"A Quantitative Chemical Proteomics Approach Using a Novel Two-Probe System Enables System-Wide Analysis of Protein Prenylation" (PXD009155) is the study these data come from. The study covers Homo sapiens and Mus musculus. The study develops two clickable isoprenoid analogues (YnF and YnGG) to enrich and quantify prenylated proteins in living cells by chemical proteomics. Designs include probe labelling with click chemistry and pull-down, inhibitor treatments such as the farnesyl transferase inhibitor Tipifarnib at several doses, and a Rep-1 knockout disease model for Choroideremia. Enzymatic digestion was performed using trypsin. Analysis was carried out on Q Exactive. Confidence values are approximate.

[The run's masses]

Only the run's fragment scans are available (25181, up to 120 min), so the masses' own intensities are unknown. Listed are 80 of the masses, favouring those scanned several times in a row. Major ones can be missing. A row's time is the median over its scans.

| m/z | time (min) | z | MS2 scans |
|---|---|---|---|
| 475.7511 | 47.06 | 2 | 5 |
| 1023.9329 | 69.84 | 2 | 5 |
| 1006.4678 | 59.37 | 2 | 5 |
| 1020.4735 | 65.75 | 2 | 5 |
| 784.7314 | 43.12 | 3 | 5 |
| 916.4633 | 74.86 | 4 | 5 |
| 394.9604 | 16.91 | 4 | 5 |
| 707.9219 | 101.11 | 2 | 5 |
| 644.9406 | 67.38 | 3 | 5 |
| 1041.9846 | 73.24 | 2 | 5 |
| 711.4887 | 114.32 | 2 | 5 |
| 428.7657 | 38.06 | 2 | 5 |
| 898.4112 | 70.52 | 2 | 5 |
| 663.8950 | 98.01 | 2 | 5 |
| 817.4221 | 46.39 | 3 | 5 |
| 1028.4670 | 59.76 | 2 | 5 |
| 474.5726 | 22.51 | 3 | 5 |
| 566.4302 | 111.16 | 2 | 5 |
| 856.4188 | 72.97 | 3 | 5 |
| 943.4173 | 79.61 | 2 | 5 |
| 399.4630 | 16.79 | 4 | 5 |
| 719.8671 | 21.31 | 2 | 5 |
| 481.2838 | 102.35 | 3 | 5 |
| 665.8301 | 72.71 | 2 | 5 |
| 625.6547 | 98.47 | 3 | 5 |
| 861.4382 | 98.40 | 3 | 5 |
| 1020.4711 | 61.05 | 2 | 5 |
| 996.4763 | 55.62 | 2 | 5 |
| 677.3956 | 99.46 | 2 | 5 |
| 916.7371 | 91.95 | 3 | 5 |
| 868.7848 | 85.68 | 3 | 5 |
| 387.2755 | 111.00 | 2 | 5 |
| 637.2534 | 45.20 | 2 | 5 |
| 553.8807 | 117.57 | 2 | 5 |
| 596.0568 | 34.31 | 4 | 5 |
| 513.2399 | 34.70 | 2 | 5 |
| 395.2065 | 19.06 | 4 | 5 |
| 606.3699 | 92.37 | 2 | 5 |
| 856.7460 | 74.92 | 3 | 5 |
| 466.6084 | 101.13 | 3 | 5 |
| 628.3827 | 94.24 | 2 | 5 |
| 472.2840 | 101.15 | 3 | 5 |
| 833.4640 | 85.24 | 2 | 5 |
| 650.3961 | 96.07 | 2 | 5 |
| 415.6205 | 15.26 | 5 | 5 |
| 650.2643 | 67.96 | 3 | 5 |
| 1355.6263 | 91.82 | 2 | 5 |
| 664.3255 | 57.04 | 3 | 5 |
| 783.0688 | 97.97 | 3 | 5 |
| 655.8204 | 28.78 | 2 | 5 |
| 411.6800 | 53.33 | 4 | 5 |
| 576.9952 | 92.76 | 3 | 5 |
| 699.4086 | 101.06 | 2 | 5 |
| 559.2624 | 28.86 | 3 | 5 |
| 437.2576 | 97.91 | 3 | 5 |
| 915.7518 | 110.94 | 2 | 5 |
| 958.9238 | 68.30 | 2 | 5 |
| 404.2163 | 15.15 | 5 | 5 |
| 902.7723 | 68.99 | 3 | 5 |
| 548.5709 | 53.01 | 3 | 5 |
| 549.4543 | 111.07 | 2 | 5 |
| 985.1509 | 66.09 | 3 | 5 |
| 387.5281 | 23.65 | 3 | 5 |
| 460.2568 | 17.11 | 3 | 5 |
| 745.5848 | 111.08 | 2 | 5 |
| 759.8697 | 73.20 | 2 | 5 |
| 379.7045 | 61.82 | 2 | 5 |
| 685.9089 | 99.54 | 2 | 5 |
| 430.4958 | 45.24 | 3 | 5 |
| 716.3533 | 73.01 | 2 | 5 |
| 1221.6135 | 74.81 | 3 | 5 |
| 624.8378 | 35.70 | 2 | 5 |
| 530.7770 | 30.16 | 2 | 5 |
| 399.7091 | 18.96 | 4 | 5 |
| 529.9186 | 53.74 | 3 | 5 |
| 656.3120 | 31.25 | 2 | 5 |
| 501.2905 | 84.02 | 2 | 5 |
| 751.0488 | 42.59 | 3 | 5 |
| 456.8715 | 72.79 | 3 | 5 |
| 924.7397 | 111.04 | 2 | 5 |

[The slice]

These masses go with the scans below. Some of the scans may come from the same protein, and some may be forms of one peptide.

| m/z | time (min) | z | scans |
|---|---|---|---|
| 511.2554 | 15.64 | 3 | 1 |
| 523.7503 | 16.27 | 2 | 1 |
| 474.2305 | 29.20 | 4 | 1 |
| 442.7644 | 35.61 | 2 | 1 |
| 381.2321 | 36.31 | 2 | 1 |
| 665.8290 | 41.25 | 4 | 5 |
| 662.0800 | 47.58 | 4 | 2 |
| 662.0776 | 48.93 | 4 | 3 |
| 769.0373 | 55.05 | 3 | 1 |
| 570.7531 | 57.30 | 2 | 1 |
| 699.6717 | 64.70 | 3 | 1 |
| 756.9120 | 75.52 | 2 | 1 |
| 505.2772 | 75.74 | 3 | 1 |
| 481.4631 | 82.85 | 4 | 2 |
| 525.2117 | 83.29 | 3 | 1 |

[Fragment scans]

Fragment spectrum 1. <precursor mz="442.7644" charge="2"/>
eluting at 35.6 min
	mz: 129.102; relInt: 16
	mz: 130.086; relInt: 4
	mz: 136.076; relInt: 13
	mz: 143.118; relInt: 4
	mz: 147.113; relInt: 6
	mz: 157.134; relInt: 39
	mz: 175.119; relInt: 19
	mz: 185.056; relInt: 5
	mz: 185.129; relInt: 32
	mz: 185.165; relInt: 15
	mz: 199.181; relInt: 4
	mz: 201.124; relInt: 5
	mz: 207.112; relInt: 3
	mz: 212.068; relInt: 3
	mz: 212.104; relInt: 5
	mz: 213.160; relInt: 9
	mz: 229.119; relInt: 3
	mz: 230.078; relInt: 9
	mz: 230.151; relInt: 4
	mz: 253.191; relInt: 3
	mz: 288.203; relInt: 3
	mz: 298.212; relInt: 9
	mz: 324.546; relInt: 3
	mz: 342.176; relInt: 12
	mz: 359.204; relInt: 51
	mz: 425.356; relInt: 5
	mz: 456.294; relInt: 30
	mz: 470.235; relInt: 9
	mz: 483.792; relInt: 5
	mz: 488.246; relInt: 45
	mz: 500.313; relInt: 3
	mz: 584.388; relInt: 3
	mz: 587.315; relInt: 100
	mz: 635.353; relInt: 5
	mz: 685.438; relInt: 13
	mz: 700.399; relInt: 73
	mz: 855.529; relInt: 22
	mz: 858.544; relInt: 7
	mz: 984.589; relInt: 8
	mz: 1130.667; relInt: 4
Best match: ALIVEPSR
Conf.: high
From: ATP-dependent RNA helicase DDX1 (DDX1, Q92499)
Ions assigned: 587.315 y5+, 700.399 y6+, 359.204 y3+, 488.246 y4+, 157.134 a2+, 185.129 b2+, 175.119 y1+, 185.165 int. IV-CO, 342.176 y3-NH3+, 213.160 int. IV, 298.212 b3+, 470.235 y4-H2O+, 201.124 int. VE-CO, 229.119 int. VE

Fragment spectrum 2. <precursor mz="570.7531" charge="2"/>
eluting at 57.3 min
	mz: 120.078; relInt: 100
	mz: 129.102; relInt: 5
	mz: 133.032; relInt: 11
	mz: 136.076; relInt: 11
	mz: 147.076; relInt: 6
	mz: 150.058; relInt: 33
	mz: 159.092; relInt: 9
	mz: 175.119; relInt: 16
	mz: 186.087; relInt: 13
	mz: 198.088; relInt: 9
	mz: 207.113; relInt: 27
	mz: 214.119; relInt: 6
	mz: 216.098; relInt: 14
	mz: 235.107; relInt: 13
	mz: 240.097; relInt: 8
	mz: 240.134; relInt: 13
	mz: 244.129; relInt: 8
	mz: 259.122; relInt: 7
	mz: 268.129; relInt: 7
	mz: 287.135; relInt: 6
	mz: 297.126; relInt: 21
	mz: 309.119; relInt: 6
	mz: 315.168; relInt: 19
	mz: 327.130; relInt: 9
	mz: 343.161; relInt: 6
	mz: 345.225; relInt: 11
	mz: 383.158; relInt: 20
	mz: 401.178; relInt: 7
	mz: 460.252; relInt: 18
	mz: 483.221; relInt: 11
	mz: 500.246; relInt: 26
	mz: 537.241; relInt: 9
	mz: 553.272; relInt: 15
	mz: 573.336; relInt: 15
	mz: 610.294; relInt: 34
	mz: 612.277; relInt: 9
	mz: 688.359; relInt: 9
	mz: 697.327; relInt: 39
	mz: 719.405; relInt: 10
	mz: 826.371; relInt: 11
Best match: NATNVEQSFM
Conf.: high
From: Ras-related protein Rab-1A (RAB1A, P62820)
Ions assigned: 150.058 y1+, 500.246 b5+, 297.126 y2+, 315.168 int. TNV, 186.087 b2+, 826.371 b8-H2O+, 483.221 b5-NH3+, 401.178 b4+, 287.135 b3+, 343.161 int. NVE

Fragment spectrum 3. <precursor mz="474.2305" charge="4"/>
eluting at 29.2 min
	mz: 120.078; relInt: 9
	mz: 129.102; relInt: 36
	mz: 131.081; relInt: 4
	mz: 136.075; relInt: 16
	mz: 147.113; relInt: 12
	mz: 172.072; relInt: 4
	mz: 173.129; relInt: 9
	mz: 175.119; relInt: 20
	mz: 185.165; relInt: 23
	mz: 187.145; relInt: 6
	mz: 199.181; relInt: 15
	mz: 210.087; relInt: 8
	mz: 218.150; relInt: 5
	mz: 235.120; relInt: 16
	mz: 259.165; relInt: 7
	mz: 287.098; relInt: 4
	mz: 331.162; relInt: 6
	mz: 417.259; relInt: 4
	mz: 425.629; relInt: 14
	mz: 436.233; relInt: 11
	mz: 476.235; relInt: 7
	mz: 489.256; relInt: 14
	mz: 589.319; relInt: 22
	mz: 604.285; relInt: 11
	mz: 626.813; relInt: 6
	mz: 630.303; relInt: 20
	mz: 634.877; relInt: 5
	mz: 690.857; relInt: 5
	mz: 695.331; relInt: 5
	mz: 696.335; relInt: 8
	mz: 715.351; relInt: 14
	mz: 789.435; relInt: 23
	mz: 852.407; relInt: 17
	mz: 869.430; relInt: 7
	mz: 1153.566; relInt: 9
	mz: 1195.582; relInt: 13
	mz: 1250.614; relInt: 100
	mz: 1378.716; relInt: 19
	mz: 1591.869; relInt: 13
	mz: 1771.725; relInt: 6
Best match: no confident match

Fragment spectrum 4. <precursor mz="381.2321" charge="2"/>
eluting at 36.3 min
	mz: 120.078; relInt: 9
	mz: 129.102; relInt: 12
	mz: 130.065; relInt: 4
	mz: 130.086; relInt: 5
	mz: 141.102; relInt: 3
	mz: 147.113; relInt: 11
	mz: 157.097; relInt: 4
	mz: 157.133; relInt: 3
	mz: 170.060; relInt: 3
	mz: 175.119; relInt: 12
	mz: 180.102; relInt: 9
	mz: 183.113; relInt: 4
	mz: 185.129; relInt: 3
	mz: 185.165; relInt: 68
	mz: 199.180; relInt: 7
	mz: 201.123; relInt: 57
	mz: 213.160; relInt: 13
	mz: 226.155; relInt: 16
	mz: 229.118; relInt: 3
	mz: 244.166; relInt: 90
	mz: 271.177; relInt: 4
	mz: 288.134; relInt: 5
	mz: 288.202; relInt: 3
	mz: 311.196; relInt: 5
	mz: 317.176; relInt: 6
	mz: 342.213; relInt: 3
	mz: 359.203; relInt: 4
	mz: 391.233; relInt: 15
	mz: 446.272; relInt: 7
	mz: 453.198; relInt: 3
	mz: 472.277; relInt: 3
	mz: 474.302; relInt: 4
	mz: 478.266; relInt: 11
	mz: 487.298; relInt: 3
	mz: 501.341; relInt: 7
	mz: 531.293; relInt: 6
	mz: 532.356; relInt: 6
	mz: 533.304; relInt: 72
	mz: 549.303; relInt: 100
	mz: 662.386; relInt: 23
Best match: VIASFPK
Conf.: high
From: Ras-related protein Rab-36 (RAB36, O95755)
Ions assigned: 549.303 y5+, 244.166 y2+, 185.165 a2+, 662.386 y6+, 226.155 y2-H2O+, 391.233 y3+, 213.160 b2+, 129.102 y1-H2O+, 478.266 y4+, 147.113 y1+, 531.293 y5-H2O+, 130.086 y1-NH3+, 185.129 int. IA, 157.133 int. IA-CO

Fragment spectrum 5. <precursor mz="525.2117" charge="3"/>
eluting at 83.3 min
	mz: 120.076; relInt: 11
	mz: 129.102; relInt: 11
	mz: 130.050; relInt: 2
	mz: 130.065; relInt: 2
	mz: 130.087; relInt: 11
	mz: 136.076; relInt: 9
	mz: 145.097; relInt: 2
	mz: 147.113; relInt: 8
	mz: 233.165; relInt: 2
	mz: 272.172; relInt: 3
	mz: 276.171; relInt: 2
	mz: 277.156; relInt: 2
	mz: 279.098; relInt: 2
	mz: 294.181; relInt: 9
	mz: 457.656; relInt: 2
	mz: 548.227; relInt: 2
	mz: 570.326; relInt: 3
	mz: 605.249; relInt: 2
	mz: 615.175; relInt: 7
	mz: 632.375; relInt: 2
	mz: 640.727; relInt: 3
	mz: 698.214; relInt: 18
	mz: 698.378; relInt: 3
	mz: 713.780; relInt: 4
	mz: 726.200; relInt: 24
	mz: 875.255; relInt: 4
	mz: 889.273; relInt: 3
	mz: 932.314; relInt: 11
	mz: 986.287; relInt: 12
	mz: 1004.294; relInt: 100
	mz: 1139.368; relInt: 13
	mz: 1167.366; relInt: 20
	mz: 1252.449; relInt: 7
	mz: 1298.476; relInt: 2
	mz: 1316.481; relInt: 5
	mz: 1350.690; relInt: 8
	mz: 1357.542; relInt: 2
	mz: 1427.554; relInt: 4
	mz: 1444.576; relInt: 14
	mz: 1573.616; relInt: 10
Best match: SSMNPEY[+79.9663]DYLFK
Conf.: very low
Other possibilities: S[+79.9663]SMNPEYDYLFK (very low); SS[+79.9663]MNPEYDYLFK (very low)
From: Ras-related protein Rab-1A (RAB1A, P62820), if the peptide is right
Ions assigned for the first candidate: 1004.294 b8+, 1167.366 b9+, 1139.368 a9+, 986.287 b8-H2O+, 129.102 y1-H2O+, 130.087 y1-NH3+, 1573.616 precursor+, 136.076 immonium Y, 294.181 y2+, 147.113 y1+, 570.326 y4+, 889.273 b7+, 279.098 int. DY, 277.156 y2-NH3+, 276.171 y2-H2O+

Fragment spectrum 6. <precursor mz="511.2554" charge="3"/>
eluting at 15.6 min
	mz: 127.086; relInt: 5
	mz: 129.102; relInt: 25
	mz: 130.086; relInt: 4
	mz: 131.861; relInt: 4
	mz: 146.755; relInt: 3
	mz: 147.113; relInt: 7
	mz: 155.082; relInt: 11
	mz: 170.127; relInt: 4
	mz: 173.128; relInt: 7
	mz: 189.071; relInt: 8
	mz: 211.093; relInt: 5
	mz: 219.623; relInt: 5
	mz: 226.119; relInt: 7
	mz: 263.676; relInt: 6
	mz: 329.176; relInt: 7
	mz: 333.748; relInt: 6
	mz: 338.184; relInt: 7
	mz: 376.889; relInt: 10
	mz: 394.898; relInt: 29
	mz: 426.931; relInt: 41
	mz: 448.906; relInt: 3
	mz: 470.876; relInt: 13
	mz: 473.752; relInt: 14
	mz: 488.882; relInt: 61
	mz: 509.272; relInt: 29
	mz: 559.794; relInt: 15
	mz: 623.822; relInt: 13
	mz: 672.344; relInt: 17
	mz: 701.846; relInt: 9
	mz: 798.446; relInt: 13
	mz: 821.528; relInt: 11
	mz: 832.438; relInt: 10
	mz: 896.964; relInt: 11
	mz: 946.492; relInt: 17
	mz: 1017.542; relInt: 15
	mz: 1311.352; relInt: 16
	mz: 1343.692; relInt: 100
Best match: MGPGATAGGAEK[+57.0215]SNVK
Conf.: very low
Other possibilities: MGPGATAGGAE[+57.0215]KSNVK (very low)
From: Ras-related protein Rab-1A (RAB1A, P62820), if the peptide is right
Ions assigned for the first candidate: 1343.692 y14+, 509.272 y10++, 129.102 y1-H2O+, 946.492 y9+, 672.344 y14++, 559.794 y11++, 1017.542 y10+, 473.752 y9++, 623.822 y13++, 155.082 int. GP, 832.438 y7+, 189.071 b2+, 226.119 int. PGA, 147.113 y1+, 127.086 int. GP-CO, 130.086 y1-NH3+

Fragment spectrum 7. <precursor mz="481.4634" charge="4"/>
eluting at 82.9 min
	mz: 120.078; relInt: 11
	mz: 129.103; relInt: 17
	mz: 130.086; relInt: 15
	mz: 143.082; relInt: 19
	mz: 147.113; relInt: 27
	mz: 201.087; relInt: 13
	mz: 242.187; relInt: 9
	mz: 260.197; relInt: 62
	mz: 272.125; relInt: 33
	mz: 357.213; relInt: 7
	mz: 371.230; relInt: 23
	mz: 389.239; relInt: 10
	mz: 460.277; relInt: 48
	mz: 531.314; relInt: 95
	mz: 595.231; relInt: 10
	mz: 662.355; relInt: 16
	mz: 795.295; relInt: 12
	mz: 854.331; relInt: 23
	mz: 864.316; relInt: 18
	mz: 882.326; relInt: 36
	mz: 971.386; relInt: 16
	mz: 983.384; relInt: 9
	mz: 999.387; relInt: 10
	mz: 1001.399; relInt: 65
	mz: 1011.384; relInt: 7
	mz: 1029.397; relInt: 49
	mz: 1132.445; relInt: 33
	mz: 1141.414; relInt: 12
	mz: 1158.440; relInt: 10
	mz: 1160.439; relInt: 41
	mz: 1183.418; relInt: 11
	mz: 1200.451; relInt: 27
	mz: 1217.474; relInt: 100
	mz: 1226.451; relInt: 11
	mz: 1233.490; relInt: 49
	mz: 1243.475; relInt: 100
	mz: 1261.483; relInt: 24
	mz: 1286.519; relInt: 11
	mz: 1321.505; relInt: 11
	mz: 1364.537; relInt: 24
Best match: NATNVEQSFMTMAAEIK with a calcium ion in place of two protons (+37.947 Da) (unlocalised)
Conf.: fairly high
From: Ras-related protein Rab-1A (RAB1A, P62820)
Ions assigned: 1243.475 b11-H2O+, 531.314 y5+, 1001.399 a9+, 260.197 y2+, 1233.490 a11+, 1029.397 b9+, 460.277 y4+, 1160.439 b10+, 882.326 b8+, 272.125 int. AAE, 1132.445 a10+, 147.113 y1+, 1261.483 b11+, 854.331 a8+, 371.230 y3-H2O+, 143.082 int. AA, 864.316 b8-H2O+, 129.103 y1-H2O+, 662.355 y6+, 130.086 y1-NH3+, 201.087 int. AE, 795.295 b7+, 389.239 y3+, 242.187 y2-H2O+, 1011.384 b9-H2O+

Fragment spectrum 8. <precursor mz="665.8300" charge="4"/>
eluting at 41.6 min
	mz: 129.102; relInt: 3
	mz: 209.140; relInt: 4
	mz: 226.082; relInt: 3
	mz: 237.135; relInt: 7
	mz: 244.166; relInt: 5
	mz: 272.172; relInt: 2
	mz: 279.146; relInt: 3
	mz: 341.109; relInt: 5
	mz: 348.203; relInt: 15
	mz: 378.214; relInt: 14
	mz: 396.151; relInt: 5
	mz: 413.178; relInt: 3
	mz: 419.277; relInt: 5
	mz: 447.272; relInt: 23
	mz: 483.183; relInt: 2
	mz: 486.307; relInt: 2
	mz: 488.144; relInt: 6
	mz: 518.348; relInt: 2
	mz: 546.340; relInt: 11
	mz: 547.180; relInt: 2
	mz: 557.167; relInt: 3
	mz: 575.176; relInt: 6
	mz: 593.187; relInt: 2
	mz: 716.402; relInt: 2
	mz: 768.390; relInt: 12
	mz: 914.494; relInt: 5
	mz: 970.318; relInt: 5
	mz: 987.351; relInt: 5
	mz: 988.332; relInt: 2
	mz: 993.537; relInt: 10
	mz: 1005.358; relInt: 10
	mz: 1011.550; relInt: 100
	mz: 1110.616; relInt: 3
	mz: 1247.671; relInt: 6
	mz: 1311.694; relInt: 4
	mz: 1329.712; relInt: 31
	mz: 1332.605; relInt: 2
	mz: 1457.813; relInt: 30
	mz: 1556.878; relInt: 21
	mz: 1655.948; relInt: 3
Best match: ENDM[+15.9949]SPSNNVVPIHVPPTTENKPK
Conf.: fairly high
From: Ras-related protein Rab-11A (RAB11A, P62491)
Ions assigned: 1011.550 y9+, 1457.813 y13+, 447.272 int. VPIH, 1556.878 y14+, 348.203 int. PIH, 993.537 y9-H2O+, 1005.358 b9+, 237.135 int. HV, 1247.671 y11+, 575.176 b5-H2O+, 488.144 b4-H2O+, 987.351 b9-H2O+, 244.166 y2+, 341.109 b3-H2O+, 914.494 y8+, 209.140 int. HV-CO, 1110.616 y10+, 226.082 b2-H2O+, 129.102 y1-H2O+, 1655.948 y15+, 413.178 int. PSNN, 593.187 b5+, 486.307 y4+, 988.332 b9-NH3+

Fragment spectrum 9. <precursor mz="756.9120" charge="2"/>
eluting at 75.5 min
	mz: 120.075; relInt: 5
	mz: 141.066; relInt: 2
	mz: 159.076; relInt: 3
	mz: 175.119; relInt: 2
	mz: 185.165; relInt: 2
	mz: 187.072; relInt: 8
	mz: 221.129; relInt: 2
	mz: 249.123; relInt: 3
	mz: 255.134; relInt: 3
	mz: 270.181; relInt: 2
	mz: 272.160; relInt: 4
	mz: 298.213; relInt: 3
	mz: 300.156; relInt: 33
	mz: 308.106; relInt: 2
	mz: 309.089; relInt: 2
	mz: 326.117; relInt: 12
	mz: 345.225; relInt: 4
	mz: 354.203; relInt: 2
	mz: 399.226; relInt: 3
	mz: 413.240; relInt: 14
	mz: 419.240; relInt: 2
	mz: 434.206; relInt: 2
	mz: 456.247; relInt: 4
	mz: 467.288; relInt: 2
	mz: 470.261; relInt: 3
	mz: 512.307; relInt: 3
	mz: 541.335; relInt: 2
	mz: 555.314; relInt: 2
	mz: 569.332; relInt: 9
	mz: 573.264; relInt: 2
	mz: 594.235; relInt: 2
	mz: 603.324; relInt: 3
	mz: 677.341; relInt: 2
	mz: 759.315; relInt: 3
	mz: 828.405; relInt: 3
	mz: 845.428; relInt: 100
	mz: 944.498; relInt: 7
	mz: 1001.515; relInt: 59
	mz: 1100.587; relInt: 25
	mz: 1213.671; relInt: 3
Best match: DALLVGVPAGSNPFR
Conf.: high
From: Guanine nucleotide-binding protein G(I)/G(S)/G(O) subunit gamma-10 (GNG10, P50151)
Ions assigned: 845.428 y8+, 1001.515 y10+, 300.156 b3+, 1100.587 y11+, 413.240 b4+, 569.332 b6+, 187.072 b2+, 944.498 y9+, 272.160 a3+, 159.076 a2+, 512.307 b5+, 828.405 y8-NH3+, 298.213 int. ALL, 1213.671 y12+, 175.119 y1+, 541.335 a6+, 419.240 y3+, 270.181 int. LVG, 677.341 y6+

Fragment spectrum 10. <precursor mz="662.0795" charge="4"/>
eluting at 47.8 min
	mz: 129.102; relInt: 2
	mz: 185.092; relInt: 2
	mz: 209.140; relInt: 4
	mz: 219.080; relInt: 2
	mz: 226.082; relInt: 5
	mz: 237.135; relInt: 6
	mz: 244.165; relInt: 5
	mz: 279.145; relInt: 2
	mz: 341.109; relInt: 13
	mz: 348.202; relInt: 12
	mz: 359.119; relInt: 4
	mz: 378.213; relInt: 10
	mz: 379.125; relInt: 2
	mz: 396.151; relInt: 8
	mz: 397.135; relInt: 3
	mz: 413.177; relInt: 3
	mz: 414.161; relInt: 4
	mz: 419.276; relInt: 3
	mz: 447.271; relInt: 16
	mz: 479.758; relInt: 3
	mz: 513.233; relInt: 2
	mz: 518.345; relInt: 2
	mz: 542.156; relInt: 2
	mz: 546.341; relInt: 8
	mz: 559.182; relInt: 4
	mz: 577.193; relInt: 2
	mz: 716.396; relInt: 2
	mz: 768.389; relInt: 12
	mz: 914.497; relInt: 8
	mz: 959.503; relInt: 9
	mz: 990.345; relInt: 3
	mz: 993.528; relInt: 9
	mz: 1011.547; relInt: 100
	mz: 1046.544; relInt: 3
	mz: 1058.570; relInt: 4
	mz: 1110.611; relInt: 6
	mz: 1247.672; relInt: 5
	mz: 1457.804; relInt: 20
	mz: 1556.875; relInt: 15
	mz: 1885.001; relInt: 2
Best match: ENDMSPSN[+0.9840]NVVPIHVPPTTENKPK
Conf.: low
Other possibilities: ENDMSPSNN[+0.9840]VVPIHVPPTTENKPK (low); ENDMSPSNNVVPIHVPPTTENKPK as its M+1 isotope (very low)
From: Ras-related protein Rab-11A (RAB11A, P62491)
Ions assigned for the first candidate: 1011.547 y9+, 1457.804 y13+, 447.271 int. VPIH, 1556.875 y14+, 341.109 b3-H2O+, 348.202 int. PIH, 993.528 y9-H2O+, 914.497 y8+, 1110.611 y10+, 237.135 int. HV, 226.082 b2-H2O+, 244.165 y2+, 1247.672 y11+, 559.182 b5-H2O+, 414.161 int. PSN[+0.9840]N, 359.119 b3+, 209.140 int. HV-CO, 990.345 b9+, 219.080 int. MS, 1885.001 y17+, 513.233 int. PSN[+0.9840]NV, 716.396 y6+, 129.102 y1-H2O+, 185.092 int. SP, 577.193 b5+

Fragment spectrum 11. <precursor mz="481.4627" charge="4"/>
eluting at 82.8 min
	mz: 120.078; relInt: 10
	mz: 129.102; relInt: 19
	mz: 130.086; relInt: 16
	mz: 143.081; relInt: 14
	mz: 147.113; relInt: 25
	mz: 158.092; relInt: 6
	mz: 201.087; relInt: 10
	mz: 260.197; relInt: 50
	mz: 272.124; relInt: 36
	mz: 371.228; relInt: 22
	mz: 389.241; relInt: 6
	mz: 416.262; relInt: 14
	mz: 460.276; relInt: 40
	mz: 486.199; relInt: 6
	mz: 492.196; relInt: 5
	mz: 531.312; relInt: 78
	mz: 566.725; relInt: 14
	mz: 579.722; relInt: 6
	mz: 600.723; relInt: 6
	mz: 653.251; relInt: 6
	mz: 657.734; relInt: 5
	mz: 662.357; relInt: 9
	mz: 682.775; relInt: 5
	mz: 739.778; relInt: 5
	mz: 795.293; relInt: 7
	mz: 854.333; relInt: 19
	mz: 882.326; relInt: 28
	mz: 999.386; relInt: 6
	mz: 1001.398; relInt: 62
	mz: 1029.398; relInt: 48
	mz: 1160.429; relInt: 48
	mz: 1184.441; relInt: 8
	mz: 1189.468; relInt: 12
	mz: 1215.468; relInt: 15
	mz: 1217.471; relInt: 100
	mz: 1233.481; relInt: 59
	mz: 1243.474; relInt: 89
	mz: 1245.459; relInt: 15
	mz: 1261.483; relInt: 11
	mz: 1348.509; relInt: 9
Same precursor as scan 7 and at about the same time. Recurring here: scan 7's b10+, b11+, y1+, y2+, y3+, y4+, y5+ and y6+.
Best match: NATNVEQSFMTMAAEIK + a calcium ion in place of two protons (+37.947 Da) (site open)
Conf.: fairly high
From: Ras-related protein Rab-1A (RAB1A, P62820)
Ions assigned: 1243.474 b11-H2O+, 531.312 y5+, 1001.398 a9+, 1233.481 a11+, 260.197 y2+, 1029.398 b9+, 1160.429 b10+, 460.276 y4+, 272.124 int. AAE, 882.326 b8+, 147.113 y1+, 371.228 y3-H2O+, 854.333 a8+, 129.102 y1-H2O+, 130.086 y1-NH3+, 143.081 int. AA, 1261.483 b11+, 201.087 int. AE, 662.357 y6+, 795.293 b7+, 158.092 a2+, 389.241 y3+

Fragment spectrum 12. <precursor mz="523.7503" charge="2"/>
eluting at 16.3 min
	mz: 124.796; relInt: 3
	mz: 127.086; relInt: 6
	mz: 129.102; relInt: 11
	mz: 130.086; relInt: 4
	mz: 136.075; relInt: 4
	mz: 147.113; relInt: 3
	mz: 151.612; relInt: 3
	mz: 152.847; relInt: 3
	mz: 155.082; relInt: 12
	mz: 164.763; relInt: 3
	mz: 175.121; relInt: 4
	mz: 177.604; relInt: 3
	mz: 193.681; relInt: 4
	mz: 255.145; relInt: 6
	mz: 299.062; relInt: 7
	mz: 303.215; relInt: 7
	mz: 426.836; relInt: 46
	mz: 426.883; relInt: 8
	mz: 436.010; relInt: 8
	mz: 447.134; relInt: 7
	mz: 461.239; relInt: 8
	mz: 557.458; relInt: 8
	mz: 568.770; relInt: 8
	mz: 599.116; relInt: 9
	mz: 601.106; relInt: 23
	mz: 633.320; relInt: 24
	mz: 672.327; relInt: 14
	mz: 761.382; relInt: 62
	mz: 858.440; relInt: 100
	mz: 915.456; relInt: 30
Best match: MGPGATAGGAEK
Conf.: high
From: Ras-related protein Rab-1A (RAB1A, P62820)
Ions assigned: 858.440 y10+, 761.382 y9+, 915.456 y11+, 633.320 y7+, 155.082 int. GP, 129.102 y1-H2O+, 461.239 y5+, 127.086 int. GP-CO, 130.086 y1-NH3+, 147.113 y1+

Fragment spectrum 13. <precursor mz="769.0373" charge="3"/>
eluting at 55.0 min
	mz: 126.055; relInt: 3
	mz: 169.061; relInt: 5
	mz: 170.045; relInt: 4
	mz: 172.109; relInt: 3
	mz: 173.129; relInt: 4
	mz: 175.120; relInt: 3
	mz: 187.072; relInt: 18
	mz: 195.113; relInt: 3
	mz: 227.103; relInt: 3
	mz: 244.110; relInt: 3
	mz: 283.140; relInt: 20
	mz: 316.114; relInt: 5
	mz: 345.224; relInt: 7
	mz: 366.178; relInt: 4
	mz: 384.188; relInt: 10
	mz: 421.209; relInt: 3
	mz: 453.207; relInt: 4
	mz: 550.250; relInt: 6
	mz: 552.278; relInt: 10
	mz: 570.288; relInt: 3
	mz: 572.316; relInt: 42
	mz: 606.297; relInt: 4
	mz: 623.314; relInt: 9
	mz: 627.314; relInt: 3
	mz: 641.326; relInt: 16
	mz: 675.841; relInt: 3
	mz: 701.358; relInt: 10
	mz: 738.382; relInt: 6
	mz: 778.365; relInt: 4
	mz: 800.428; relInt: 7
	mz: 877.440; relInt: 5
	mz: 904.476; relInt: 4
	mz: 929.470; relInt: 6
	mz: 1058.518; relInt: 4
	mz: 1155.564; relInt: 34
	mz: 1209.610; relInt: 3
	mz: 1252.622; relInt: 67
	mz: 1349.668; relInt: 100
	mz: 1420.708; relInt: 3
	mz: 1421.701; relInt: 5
Best match: [+42.0106]-SGEPGQTSVAPPPEEVEPGSGVR
Conf.: high
From: Migration and invasion enhancer 1 (MIEN1, Q9BRT3)
Ions assigned: 1349.668 y13+, 1252.622 y12+, 572.316 y6+, 1155.564 y11+, 283.140 int. PGQ, 187.072 b2+, 701.358 y7+, 384.188 int. PGQT, 800.428 y8+, 550.250 int. PPPEE, 929.470 y9+, 316.114 b3+, 169.061 b2-H2O+, 1421.701 y14+ M+1, 1058.518 y10+, 175.120 y1+, 1420.708 y14+, 421.209 int. PPPE, 195.113 int. PP, 570.288 int. PGQTSV, 227.103 int. EP

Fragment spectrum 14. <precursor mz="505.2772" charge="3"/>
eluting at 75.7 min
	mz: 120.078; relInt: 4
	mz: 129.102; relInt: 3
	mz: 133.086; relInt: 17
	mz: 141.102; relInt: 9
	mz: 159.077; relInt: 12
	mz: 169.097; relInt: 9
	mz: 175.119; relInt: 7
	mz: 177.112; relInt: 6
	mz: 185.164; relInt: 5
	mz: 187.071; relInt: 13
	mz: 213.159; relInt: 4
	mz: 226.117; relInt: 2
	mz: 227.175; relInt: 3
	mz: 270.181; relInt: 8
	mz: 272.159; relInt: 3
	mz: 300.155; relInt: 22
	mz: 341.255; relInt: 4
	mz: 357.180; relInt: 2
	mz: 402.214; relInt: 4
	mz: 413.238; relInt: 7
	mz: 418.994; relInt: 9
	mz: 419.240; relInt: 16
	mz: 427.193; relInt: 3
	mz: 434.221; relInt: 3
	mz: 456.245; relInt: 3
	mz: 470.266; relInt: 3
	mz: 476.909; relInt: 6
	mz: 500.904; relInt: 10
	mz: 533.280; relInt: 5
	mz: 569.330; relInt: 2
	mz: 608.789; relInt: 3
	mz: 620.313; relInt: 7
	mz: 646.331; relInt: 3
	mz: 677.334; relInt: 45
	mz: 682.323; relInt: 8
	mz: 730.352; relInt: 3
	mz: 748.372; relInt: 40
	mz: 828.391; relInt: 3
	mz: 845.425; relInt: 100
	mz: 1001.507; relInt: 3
Best match: DALLVGVPAGSNPFR as its M+1 isotope
Conf.: high
From: Guanine nucleotide-binding protein G(I)/G(S)/G(O) subunit gamma-10 (GNG10, P50151)
Ions assigned: 845.425 y8+, 677.334 y6+, 748.372 y7+, 300.155 b3+, 419.240 y3+, 187.071 b2+, 159.077 a2+, 141.102 int. PA-CO, 169.097 int. PA, 270.181 int. LVG, 175.119 y1+, 413.238 b4+, 620.313 y5+, 533.280 y4+, 185.164 int. LV-CO, 402.214 y3-NH3+, 213.159 int. LV, 120.078 immonium F, 1001.507 y10+, 427.193 int. PAGSN, 227.175 int. LL, 272.159 a3+, 828.391 y8-NH3+, 569.330 b6+, 226.117 int. PAG

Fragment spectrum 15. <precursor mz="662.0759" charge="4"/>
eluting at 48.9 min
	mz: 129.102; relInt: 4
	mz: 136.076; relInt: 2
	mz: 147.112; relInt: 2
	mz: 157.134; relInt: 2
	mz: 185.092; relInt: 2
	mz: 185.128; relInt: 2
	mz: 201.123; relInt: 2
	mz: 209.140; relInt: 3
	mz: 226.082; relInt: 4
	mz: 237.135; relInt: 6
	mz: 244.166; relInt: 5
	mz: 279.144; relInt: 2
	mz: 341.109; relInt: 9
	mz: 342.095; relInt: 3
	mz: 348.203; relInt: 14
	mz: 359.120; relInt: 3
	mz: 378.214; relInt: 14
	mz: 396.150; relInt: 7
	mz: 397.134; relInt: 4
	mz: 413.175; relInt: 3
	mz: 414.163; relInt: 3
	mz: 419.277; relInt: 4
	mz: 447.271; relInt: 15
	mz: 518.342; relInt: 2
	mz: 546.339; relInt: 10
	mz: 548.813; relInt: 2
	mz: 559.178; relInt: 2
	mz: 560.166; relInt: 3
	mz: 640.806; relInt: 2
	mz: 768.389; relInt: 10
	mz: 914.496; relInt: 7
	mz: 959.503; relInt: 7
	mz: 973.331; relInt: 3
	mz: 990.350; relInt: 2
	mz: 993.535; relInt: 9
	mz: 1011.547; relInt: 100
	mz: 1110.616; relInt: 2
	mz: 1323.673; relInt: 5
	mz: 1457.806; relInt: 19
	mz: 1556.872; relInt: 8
Best match: ENDMSPSNN[+0.9840]VVPIHVPPTTENKPK
Conf.: low
Other possibilities: ENDMSPSN[+0.9840]NVVPIHVPPTTENKPK (low)
From: Ras-related protein Rab-11A (RAB11A, P62491)
Ions assigned for the first candidate: 1011.547 y9+, 1457.806 y13+, 447.271 int. VPIH, 348.203 int. PIH, 993.535 y9-H2O+, 341.109 b3-H2O+, 1556.872 y14+, 914.496 y8+, 237.135 int. HV, 244.166 y2+, 226.082 b2-H2O+, 129.102 y1-H2O+, 342.095 b3-NH3+, 209.140 int. HV-CO, 414.163 int. PSNN[+0.9840], 359.120 b3+, 560.166 b5-NH3+, 559.178 b5-H2O+, 1110.616 y10+, 990.350 b9+, 147.112 y1+, 185.092 int. SP

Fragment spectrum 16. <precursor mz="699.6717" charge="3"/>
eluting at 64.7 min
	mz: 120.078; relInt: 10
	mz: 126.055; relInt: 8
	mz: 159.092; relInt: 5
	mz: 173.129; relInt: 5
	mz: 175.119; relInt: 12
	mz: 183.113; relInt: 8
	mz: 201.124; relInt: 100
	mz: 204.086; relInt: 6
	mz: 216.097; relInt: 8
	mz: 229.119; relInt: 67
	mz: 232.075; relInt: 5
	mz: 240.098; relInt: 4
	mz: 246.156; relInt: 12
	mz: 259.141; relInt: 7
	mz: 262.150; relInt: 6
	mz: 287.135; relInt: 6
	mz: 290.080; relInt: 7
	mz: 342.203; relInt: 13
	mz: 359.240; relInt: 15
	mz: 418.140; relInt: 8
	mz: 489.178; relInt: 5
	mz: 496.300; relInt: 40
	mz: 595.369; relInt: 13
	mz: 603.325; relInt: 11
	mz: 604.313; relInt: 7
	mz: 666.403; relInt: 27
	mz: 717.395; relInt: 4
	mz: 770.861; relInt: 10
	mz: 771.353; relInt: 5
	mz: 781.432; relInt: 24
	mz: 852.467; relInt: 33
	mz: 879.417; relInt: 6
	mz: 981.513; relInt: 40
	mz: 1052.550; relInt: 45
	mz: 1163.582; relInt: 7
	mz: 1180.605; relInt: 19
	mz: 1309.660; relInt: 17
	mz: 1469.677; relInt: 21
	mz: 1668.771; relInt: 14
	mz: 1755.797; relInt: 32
Best match: DLLSGAAC[+57.0215]EQAEADAVHLAR
Conf.: high
From: Ras-related protein Rab-36 (RAB36, O95755)
Ions assigned: 201.124 a2+, 229.119 b2+, 1052.550 y10+, 496.300 y4+, 981.513 y9+, 852.467 y8+, 1755.797 y17+, 666.403 y6+, 781.432 y7+, 1469.677 y13+, 1180.605 y11+, 1309.660 y12+, 359.240 y3+, 1668.771 y16+, 342.203 b3+, 595.369 y5+, 175.119 y1+, 246.156 y2+, 770.861 y14++, 216.097 int. SGA, 418.140 int. C[+57.0215]EQ, 1163.582 y11-NH3+, 290.080 int. C[+57.0215]E, 287.135 int. SGAA, 489.178 int. AC[+57.0215]EQ, 232.075 int. AC[+57.0215]

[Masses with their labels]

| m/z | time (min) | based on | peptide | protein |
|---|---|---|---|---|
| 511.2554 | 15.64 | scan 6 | MGPGATAGGAEK[+57.0215]SNVK (only a guess) | RAB1A, if the peptide is right |
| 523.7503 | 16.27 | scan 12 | MGPGATAGGAEK | RAB1A |
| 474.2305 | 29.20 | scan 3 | unknown | - |
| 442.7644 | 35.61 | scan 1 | ALIVEPSR | DDX1 |
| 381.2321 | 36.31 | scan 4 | VIASFPK | RAB36 |
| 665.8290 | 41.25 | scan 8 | ENDM[+15.9949]SPSNNVVPIHVPPTTENKPK | RAB11A |
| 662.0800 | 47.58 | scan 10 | ENDMSPSN[+0.9840]NVVPIHVPPTTENKPK (modification uncertain) | RAB11A |
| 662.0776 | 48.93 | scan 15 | ENDMSPSNN[+0.9840]VVPIHVPPTTENKPK (site uncertain) | RAB11A |
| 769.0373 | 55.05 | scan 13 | [+42.0106]-SGEPGQTSVAPPPEEVEPGSGVR | MIEN1 |
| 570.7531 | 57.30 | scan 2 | NATNVEQSFM | RAB1A |
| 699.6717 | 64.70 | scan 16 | DLLSGAAC[+57.0215]EQAEADAVHLAR | RAB36 |
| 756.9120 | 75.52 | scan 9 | DALLVGVPAGSNPFR | GNG10 |
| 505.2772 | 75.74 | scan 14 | DALLVGVPAGSNPFR as its M+1 isotope | GNG10 |
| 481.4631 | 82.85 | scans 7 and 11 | NATNVEQSFMTMAAEIK plus a calcium ion in place of two protons (+37.947 Da), site not determined | RAB1A |
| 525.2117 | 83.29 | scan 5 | SSMNPEY[+79.9663]DYLFK (only a guess) | RAB1A, if the peptide is right |

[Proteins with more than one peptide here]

- Scans 2, 7, 11 and 12: 3 peptides of Ras-related protein Rab-1A (RAB1A, P62820). These scans cover residues 157-173 and 176-187 of its 205 residues. Scans 5 and 6 may belong here too.
- Scans 4 and 16: 2 peptides of Ras-related protein Rab-36 (RAB36, O95755). These scans cover residues 17-23 and 174-193 of its 267 residues.